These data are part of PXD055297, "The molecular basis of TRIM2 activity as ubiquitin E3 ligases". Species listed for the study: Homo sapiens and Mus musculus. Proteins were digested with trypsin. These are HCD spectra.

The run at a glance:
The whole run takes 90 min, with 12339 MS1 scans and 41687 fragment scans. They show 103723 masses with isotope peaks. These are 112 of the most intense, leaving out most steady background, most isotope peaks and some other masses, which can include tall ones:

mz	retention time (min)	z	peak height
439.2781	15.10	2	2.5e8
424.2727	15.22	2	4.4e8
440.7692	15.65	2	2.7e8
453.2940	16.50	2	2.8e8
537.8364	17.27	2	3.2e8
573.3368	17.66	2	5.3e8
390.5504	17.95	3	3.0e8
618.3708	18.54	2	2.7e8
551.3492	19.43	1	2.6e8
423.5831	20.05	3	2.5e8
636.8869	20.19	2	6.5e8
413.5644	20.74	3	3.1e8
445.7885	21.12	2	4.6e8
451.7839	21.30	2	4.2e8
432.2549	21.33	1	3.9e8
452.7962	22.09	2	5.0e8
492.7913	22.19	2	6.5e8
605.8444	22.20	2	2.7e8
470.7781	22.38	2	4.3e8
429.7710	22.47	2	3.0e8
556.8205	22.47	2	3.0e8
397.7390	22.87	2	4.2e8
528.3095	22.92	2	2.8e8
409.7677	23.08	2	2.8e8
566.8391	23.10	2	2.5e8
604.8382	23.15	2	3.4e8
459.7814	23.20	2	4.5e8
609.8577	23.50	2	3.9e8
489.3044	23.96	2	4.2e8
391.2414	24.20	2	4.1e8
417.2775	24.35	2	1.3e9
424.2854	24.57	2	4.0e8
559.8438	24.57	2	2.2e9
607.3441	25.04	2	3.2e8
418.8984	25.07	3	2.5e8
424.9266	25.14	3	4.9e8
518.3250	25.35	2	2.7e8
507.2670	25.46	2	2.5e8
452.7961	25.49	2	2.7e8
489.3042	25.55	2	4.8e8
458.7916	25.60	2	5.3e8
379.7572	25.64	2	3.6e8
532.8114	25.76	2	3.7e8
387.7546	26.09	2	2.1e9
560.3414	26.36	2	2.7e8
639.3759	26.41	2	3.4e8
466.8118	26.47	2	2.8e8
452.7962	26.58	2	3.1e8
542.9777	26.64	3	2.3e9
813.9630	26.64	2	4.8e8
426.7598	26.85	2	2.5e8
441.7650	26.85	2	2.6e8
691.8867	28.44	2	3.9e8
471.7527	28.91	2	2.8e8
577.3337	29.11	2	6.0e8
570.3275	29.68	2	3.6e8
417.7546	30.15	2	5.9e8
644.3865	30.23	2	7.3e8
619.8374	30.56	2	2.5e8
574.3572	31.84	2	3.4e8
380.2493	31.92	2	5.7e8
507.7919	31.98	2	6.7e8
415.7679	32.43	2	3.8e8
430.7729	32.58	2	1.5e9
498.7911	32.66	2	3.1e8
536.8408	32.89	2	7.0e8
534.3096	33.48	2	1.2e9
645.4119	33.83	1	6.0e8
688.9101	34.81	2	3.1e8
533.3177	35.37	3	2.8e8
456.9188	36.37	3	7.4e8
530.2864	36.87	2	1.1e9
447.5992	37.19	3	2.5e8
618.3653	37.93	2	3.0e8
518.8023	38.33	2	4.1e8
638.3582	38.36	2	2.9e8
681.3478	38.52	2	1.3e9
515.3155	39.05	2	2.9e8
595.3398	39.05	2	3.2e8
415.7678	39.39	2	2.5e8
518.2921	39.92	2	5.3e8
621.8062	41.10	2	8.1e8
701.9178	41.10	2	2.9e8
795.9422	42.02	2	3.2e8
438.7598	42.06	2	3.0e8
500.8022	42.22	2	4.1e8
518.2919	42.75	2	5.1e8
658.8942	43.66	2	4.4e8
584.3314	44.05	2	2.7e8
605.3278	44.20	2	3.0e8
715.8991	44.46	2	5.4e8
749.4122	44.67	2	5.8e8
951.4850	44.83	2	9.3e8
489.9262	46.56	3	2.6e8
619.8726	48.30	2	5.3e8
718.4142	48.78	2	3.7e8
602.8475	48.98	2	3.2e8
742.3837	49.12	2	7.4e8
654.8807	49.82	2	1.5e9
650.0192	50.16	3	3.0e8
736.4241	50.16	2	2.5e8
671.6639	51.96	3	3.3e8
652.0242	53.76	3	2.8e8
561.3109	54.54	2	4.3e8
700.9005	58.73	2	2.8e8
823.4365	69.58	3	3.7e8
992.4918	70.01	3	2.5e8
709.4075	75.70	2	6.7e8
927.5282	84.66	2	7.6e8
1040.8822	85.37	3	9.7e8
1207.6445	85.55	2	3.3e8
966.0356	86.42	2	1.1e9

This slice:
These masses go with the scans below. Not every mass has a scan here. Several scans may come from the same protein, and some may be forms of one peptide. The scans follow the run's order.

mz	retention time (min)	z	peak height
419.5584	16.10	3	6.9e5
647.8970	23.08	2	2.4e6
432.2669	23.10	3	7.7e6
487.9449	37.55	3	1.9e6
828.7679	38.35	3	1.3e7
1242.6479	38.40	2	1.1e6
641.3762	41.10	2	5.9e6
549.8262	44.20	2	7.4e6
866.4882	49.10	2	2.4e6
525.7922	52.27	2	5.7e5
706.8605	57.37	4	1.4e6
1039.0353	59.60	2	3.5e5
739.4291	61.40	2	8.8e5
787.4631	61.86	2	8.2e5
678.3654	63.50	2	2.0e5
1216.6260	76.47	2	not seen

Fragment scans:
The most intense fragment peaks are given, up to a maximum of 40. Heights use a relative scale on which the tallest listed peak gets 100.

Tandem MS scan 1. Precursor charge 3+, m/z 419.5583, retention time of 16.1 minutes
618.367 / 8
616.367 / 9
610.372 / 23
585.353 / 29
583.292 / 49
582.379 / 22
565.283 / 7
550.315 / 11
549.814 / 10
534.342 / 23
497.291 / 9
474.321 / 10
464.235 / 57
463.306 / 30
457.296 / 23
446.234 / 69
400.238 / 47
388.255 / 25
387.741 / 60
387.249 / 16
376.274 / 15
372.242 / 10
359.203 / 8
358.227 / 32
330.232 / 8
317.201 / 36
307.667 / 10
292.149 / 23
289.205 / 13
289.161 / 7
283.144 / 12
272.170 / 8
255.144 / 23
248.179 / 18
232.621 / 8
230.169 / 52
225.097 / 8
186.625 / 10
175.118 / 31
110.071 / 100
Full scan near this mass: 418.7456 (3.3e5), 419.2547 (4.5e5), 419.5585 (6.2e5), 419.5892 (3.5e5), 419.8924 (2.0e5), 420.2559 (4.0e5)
Annotation: y1 at 175.12 | y2 at 272.17 | y3 at 359.20 | y4 at 446.23 | y5 at 583.29 | y5++ at 292.15 | b1 at 317.20 | b2 at 464.24 | y2-NH3 at 255.14 | y5-H2O at 565.28 | y5-H2O++ at 283.14 | b2-CH4SO at 400.24 | b3-CH4SO at 497.29 | b4-CH4SO at 610.37 | a1 at 289.21 | internal HS at 225.10 | immonium H at 110.07 | whole tag at 230.17
Rank 1: [TMT6plex]-SM[Oxidation]PLHSSPR
P(correct): 99%
Source protein: CLIP-associating protein 2 (Clasp2, Q8BRT1)

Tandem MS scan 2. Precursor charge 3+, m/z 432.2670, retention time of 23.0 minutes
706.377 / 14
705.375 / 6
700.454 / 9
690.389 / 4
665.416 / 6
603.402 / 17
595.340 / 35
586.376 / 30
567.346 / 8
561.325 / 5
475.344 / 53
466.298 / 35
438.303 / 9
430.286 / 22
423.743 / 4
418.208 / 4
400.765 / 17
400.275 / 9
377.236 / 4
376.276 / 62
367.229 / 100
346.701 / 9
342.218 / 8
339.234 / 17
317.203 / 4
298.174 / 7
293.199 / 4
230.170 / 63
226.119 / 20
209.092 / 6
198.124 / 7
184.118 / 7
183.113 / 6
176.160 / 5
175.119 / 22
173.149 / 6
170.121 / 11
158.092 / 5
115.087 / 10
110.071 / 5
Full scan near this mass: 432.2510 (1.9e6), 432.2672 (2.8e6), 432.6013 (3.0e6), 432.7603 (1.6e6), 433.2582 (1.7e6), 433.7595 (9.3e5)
Annotation: y1 at 376.28 | y2 at 475.34 | y3 at 603.40 | y4 at 700.45 | b1 at 367.23 | b1++ at 184.12 | b2 at 466.30 | b3 at 595.34 | b3++ at 298.17 | b4++ at 346.70 | y3-NH3 at 586.38 | y4-NH3++ at 342.22 | a1 at 339.23 | a2 at 438.30 | a3 at 567.35 | internal PQ-CO at 198.12 | internal PQ at 226.12 | immonium H at 110.07 | whole tag at 230.17
Rank 1: [TMT6plex]-HVEPQVK[TMT6plex]
P(correct): 99%
Source protein: Mitochondrial import inner membrane translocase subunit TIM14 (Dnajc19, Q9CQV7)

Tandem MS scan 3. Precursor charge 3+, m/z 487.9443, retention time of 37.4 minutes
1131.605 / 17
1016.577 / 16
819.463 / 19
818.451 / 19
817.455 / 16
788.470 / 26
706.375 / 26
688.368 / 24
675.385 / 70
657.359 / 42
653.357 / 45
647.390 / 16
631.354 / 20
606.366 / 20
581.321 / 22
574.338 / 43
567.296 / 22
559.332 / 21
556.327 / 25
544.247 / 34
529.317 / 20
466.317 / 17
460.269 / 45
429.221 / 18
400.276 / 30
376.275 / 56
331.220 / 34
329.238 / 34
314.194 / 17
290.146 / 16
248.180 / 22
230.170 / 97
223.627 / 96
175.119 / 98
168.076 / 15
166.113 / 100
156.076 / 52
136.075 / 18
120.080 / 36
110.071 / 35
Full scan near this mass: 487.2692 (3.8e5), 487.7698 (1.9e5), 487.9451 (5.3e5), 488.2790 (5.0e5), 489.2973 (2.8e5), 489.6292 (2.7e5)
Annotation: y1 at 175.12 | y2 at 331.22 | y2++ at 166.11 | y3++ at 223.63 | y10++ at 567.30 | b1 at 329.24 | b2 at 400.28 | b4 at 574.34 | b5 at 675.39 | b6 at 788.47 | b8 at 1016.58 | b9 at 1131.61 | y2-NH3 at 314.19 | y3-NH3 at 429.22 | y4-NH3 at 544.25 | b4-H2O at 556.33 | a5 at 647.39 | whole tag at 230.17
Rank 1: [TMT6plex]-VASSTLLDDRR
P(correct): 99%
Source protein: General vesicular transport factor p115 (Uso1, Q9Z1Z0)

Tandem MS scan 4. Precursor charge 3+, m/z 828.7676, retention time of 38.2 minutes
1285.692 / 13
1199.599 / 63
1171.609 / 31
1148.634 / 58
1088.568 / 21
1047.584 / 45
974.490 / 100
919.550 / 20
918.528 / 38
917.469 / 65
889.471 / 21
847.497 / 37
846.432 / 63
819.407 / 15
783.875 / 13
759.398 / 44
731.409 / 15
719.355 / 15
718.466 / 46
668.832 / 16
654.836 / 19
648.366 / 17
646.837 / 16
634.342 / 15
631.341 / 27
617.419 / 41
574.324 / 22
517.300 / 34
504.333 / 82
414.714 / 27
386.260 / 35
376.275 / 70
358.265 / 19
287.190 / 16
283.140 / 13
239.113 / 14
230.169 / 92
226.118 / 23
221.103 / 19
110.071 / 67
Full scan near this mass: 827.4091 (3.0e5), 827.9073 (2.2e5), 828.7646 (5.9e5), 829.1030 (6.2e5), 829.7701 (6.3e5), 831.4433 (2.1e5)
Annotation: y1 at 376.28 | y2 at 504.33 | y3 at 617.42 | y4 at 718.47 | y5 at 847.50 | y7 at 1047.58 | y8 at 1148.63 | y9 at 1285.69 | b1 at 287.19 | b2 at 386.26 | b3 at 517.30 | b4 at 574.32 | b5 at 631.34 | b6 at 759.40 | b7 at 846.43 | b8 at 917.47 | b9 at 974.49 | b11 at 1199.60 | b12++ at 668.83 | b13++ at 719.36 | b14++ at 783.88 | y9-H2O++ at 634.34 | a2 at 358.27 | a6 at 731.41 | a8 at 889.47 | a11 at 1171.61 | internal HT-H2O at 221.10 | internal PQ at 226.12 | internal HT at 239.11 | internal GPQ at 283.14 | immonium H at 110.07 | whole tag at 230.17
Rank 1: [TMT6plex]-GVMGGQSAGPQHTEAETIQK[TMT6plex]
P(correct): 99%
Source protein: General vesicular transport factor p115 (Uso1, Q9Z1Z0)

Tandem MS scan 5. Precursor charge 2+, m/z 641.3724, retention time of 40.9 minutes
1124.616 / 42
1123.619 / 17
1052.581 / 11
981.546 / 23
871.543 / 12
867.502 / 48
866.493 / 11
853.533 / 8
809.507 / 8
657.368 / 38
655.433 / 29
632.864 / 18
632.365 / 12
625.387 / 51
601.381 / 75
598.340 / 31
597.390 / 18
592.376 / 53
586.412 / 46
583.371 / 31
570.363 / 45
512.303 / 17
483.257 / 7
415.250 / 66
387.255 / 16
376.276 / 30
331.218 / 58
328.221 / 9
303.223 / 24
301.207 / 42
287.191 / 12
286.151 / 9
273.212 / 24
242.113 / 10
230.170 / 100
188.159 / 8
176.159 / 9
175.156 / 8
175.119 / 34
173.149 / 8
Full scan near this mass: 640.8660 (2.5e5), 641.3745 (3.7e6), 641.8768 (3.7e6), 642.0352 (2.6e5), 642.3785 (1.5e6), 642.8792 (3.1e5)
Annotation: y1 at 175.12 | y6 at 657.37 | y8 at 867.50 | y9 at 981.55 | b1 at 301.21 | b2 at 415.25 | b3 at 512.30 | b4 at 625.39 | b7 at 866.49 | y2-NH3 at 286.15 | a1 at 273.21 | a2 at 387.26 | a4 at 597.39 | parent-H2O++ at 632.37 | parent-NH3++ at 632.86 | internal PGS at 242.11 | internal PGSLQ at 483.26 | whole tag at 230.17
Rank 1: [TMT6plex]-ANPLPGSLQR
P(correct): 90%
Source protein: CLIP-associating protein 2 (Clasp2, Q8BRT1)

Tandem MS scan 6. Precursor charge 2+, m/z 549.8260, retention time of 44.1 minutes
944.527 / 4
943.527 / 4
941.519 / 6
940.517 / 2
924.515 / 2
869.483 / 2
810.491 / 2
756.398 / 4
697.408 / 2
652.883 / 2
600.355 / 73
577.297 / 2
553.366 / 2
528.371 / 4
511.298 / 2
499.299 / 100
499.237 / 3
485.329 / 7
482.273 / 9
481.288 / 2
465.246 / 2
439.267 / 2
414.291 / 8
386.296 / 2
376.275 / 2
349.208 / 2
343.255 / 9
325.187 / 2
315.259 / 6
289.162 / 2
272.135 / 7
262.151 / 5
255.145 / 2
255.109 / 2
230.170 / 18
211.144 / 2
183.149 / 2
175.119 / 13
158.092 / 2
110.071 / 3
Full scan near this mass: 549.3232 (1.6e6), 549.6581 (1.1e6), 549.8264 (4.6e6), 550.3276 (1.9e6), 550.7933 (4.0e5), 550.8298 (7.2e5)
Annotation: y1 at 175.12 | y2 at 289.16 | y4 at 499.30 | y7 at 756.40 | b1 at 343.26 | b2 at 414.29 | b3 at 485.33 | b4 at 600.36 | b5 at 697.41 | b6 at 810.49 | y1-NH3 at 158.09 | y2-NH3 at 272.14 | y4-H2O at 481.29 | y4-NH3 at 482.27 | a1 at 315.26 | a2 at 386.30 | internal PL-CO at 183.15 | internal PL at 211.14 | internal PLN at 325.19 | whole tag at 230.17
Rank 1: [TMT6plex]-LAADPLNR
P(correct): 99%
Source protein: Armadillo repeat-containing protein 1 (Armc1, Q9D7A8)

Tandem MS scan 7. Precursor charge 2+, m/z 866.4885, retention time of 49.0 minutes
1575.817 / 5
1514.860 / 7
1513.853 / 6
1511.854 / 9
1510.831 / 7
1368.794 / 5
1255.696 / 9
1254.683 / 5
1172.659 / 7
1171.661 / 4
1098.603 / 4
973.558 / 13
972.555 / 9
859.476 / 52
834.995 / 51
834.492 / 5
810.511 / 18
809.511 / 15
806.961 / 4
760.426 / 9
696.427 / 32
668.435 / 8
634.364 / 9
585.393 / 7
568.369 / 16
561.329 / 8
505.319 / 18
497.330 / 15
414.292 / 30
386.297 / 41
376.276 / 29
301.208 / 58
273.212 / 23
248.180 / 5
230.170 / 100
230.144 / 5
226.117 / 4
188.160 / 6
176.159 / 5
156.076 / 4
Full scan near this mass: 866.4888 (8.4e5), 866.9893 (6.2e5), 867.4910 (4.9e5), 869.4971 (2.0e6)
Annotation: y1 at 376.28 | y2 at 505.32 | y3 at 634.36 | y5 at 859.48 | y6 at 972.56 | y8 at 1171.66 | b1 at 301.21 | b2 at 414.29 | b3 at 561.33 | b5 at 760.43 | b3-CH4SO at 497.33 | b4-CH4SO at 568.37 | b5-CH4SO at 696.43 | b6-CH4SO at 809.51 | a1 at 273.21 | a2 at 386.30 | parent-CH4SO++ at 834.49 | internal PQ at 226.12 | whole tag at 230.17
Rank 1: [TMT6plex]-AIM[Oxidation]AQLPQEEK[TMT6plex]
P(correct): 99%
Source protein: Catenin alpha-2 (Ctnna2, Q61301)

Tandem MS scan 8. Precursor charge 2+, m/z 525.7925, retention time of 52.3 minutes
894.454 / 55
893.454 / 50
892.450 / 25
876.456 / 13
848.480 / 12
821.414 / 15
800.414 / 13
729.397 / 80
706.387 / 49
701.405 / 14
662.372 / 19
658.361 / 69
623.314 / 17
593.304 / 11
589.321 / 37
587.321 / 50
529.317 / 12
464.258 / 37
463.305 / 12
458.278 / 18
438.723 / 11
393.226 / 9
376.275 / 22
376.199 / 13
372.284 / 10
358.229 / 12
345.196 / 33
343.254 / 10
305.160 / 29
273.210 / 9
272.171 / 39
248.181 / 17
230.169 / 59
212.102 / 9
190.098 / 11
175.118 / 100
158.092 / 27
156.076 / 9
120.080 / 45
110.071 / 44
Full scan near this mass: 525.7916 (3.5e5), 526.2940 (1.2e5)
Annotation: y1 at 175.12 | y3 at 393.23 | y4 at 464.26 | y5 at 593.30 | y6 at 706.39 | b1 at 345.20 | b2 at 458.28 | b3 at 587.32 | b4 at 658.36 | b5 at 729.40 | b6 at 876.46 | y1-NH3 at 158.09 | y2-NH3 at 305.16 | y3-NH3 at 376.20 | a5 at 701.41 | immonium F at 120.08 | whole tag at 230.17
Rank 1: [TMT6plex]-DLEAAFR
P(correct): 99%
Source protein: Histone-lysine N-methyltransferase KMT5C (Kmt5c, Q6Q783)

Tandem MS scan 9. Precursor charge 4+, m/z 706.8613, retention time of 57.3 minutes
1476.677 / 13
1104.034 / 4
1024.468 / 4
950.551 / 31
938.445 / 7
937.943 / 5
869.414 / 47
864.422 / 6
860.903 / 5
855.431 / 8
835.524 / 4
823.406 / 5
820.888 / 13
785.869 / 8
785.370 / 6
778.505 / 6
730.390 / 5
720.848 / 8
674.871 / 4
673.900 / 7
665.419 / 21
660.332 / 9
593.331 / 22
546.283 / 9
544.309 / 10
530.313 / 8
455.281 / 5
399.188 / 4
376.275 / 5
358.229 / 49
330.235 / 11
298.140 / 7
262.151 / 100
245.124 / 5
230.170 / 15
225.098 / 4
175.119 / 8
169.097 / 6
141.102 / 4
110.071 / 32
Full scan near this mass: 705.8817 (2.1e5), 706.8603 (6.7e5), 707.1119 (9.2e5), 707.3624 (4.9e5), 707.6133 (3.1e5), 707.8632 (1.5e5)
Annotation: y1 at 175.12 | y2 at 262.15 | y6 at 660.33 | y8 at 864.42 | y10++ at 546.28 | y13++ at 720.85 | y14++ at 785.37 | y15++ at 820.89 | y16++ at 869.41 | y17++ at 937.94 | b1 at 358.23 | b2 at 455.28 | b4 at 665.42 | b5 at 778.51 | b6 at 835.52 | b7 at 950.55 | b8++ at 544.31 | y2-NH3 at 245.12 | y16-NH3++ at 860.90 | a1 at 330.24 | internal PA-CO at 141.10 | internal PA at 169.10 | internal PAE at 298.14 | internal PSVD at 399.19 | internal PPLLGD at 593.33 | immonium H at 110.07 | whole tag at 230.17 | y14++ isotope at 785.87 | y17++ isotope at 938.45
Rank 1: [TMT6plex]-QPPLLGDHPAEYGEGR[Methyl]GFPSVDSR
P(correct): 85%
Source protein: Heterogeneous nuclear ribonucleoprotein L (Hnrnpl, G5E924)

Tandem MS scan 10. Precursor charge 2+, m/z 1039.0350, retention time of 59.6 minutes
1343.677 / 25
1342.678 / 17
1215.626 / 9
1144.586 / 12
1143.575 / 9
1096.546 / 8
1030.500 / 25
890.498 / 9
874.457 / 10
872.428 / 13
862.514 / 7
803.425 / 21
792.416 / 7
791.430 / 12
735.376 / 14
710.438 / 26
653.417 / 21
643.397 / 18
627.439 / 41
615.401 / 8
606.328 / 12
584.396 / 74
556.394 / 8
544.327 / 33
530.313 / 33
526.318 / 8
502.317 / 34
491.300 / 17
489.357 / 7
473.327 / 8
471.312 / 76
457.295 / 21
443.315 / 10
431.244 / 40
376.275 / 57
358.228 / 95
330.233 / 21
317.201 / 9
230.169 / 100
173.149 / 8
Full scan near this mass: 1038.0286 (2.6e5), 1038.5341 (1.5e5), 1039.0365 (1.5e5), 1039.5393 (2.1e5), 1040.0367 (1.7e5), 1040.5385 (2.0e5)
Annotation: y1 at 376.28 | y2 at 491.30 | y3 at 606.33 | y4 at 735.38 | y5 at 872.43 | y7 at 1030.50 | y8 at 1143.58 | b1 at 358.23 | b2 at 471.31 | b3 at 584.40 | b5 at 792.42 | a1 at 330.23 | a2 at 443.32 | a3 at 556.39 | whole tag at 230.17 | y8 isotope at 1144.59
Rank 1: [TMT6plex]-QLLC[Trioxidation]GAAIGTHEDDK[TMT6plex]
P(correct): 90%
Source protein: Inosine-5'-monophosphate dehydrogenase 2 (Impdh2, P24547)

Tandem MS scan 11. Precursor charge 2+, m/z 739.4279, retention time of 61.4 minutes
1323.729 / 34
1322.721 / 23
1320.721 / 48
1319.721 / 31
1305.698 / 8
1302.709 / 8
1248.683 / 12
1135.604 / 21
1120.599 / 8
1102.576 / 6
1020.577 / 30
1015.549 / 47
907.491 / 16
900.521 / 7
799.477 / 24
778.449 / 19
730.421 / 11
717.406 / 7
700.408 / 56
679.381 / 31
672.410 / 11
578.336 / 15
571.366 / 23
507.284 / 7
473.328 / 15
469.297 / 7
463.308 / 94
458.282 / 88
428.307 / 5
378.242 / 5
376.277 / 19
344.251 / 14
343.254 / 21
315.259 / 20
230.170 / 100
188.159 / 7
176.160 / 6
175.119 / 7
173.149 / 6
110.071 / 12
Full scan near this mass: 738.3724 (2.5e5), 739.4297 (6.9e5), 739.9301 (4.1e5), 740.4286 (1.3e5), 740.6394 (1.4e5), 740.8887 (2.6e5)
Annotation: y1 at 376.28 | y2 at 463.31 | y3 at 578.34 | y4 at 679.38 | y5 at 778.45 | y6 at 907.49 | y7 at 1020.58 | y8 at 1135.60 | b1 at 343.25 | b2 at 458.28 | b3 at 571.37 | b4 at 700.41 | b5 at 799.48 | b6 at 900.52 | b7 at 1015.55 | b8 at 1102.58 | a1 at 315.26 | a4 at 672.41 | parent-H2O++ at 730.42 | whole tag at 230.17
Rank 1: [TMT6plex]-LDLEVTDSK[TMT6plex]
P(correct): 99%
Source protein: General vesicular transport factor p115 (Uso1, Q9Z1Z0)

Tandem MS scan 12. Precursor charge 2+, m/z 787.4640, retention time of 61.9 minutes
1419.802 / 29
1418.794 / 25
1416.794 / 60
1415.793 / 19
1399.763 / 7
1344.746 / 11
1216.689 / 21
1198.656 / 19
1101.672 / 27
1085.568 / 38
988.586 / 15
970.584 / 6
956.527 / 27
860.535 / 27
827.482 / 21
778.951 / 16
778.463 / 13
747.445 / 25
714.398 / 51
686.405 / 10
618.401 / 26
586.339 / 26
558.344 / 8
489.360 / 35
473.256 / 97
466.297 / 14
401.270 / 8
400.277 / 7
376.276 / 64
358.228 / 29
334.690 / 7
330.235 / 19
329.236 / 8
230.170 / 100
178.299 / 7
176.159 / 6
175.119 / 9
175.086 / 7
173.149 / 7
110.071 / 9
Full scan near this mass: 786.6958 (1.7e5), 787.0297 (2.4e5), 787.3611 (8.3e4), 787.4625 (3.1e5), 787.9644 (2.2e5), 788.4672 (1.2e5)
Annotation: y1 at 376.28 | y2 at 489.36 | y3 at 618.40 | y4 at 747.45 | y5 at 860.54 | y6 at 988.59 | y7 at 1101.67 | y8 at 1216.69 | b1 at 358.23 | b2 at 473.26 | b3 at 586.34 | b4 at 714.40 | b5 at 827.48 | b6 at 956.53 | b7 at 1085.57 | b8 at 1198.66 | y6-H2O at 970.58 | a1 at 330.24 | a3 at 558.34 | a4 at 686.41 | parent-H2O++ at 778.46 | parent-NH3++ at 778.95 | whole tag at 230.17
Rank 1: [TMT6plex]-QDLQLEELK[TMT6plex]
P(correct): 99%
Source protein: General vesicular transport factor p115 (Uso1, Q9Z1Z0)

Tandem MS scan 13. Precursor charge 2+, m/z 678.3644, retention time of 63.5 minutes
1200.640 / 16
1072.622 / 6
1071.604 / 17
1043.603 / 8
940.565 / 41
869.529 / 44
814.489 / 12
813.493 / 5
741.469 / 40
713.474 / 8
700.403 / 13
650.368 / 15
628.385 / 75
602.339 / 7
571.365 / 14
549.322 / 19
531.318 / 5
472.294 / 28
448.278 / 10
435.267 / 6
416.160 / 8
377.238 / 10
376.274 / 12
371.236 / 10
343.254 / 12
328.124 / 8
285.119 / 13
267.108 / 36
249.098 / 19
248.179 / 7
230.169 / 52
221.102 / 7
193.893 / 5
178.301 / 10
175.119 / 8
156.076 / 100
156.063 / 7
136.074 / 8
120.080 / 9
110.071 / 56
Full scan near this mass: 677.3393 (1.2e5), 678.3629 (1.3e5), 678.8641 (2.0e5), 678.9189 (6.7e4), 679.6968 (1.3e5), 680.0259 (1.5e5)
Annotation: y1 at 156.08 | y2 at 285.12 | y3 at 416.16 | b1 at 343.25 | b2 at 472.29 | b3 at 571.37 | b4 at 628.39 | b5 at 741.47 | b6 at 869.53 | b7 at 940.57 | b8 at 1071.60 | b9 at 1200.64 | y2-H2O at 267.11 | a5 at 713.47 | a8 at 1043.60 | immonium H at 110.07 | whole tag at 230.17
Rank 1: [TMT6plex]-LEVGIQAMEH
P(correct): 99%
Source protein: General vesicular transport factor p115 (Uso1, Q9Z1Z0)

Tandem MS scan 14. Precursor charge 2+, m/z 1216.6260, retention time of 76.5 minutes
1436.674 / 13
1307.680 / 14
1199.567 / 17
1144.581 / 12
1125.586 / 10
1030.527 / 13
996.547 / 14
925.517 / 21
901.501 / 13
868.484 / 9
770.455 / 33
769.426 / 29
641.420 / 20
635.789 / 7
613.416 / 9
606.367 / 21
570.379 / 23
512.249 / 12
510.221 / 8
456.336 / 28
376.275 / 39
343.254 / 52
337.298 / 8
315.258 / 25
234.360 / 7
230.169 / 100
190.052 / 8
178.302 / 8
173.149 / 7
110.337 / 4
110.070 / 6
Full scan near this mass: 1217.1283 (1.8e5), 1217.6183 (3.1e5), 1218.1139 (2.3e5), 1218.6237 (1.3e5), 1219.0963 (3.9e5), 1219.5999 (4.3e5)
Annotation: y1 at 376.28 | y3 at 606.37 | y4 at 769.43 | y5 at 868.48 | y6 at 925.52 | y7 at 996.55 | y8 at 1125.59 | b1 at 343.25 | b2 at 456.34 | b3 at 570.38 | b4 at 641.42 | b5 at 770.46 | b6 at 901.50 | b7 at 1030.53 | b8 at 1144.58 | b10 at 1436.67 | a1 at 315.26 | a4 at 613.42 | whole tag at 230.17
Rank 1: [TMT6plex]-IINAEMENYEAGVYTEK[TMT6plex]
P(correct): 99%
Source protein: Catenin alpha-2 (Ctnna2, Q61301)

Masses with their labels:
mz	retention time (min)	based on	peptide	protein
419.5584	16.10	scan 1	[TMT6plex]-SM[Oxidation]PLHSSPR	Clasp2
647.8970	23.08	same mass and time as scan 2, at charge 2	[TMT6plex]-HVEPQVK[TMT6plex]	Dnajc19
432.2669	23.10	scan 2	[TMT6plex]-HVEPQVK[TMT6plex]	Dnajc19
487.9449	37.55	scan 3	[TMT6plex]-VASSTLLDDRR	Uso1
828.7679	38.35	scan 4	[TMT6plex]-GVMGGQSAGPQHTEAETIQK[TMT6plex]	Uso1
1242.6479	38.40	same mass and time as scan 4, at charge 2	[TMT6plex]-GVMGGQSAGPQHTEAETIQK[TMT6plex]	Uso1
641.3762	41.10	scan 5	[TMT6plex]-ANPLPGSLQR	Clasp2
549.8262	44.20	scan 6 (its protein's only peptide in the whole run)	[TMT6plex]-LAADPLNR	Armc1 (rests on one peptide)
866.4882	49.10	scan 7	[TMT6plex]-AIM[Oxidation]AQLPQEEK[TMT6plex]	Ctnna2
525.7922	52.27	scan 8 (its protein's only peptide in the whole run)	[TMT6plex]-DLEAAFR	Kmt5c (rests on one peptide)
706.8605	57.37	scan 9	[TMT6plex]-QPPLLGDHPAEYGEGR[Methyl]GFPSVDSR	Hnrnpl
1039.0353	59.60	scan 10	[TMT6plex]-QLLC[Trioxidation]GAAIGTHEDDK[TMT6plex]	Impdh2
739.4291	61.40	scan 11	[TMT6plex]-LDLEVTDSK[TMT6plex]	Uso1
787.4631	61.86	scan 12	[TMT6plex]-QDLQLEELK[TMT6plex]	Uso1
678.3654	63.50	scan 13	[TMT6plex]-LEVGIQAMEH	Uso1
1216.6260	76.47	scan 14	[TMT6plex]-IINAEMENYEAGVYTEK[TMT6plex]	Ctnna2

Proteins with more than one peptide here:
- Scans 1 and 5: 2 peptides of CLIP-associating protein 2 (Clasp2, Q8BRT1). These scans cover residues 364-373 and 999-1007 of its 1286 residues.
- Scans 3, 4, 11, 12 and 13: 5 peptides of General vesicular transport factor p115 (Uso1, Q9Z1Z0). These scans cover residues 6-25, 30-40, 55-64, 662-670 and 895-903 of its 959 residues.
- Scans 7 and 14: 2 peptides of Catenin alpha-2 (Ctnna2, Q61301). These scans cover residues 553-569 and 670-680 of its 953 residues.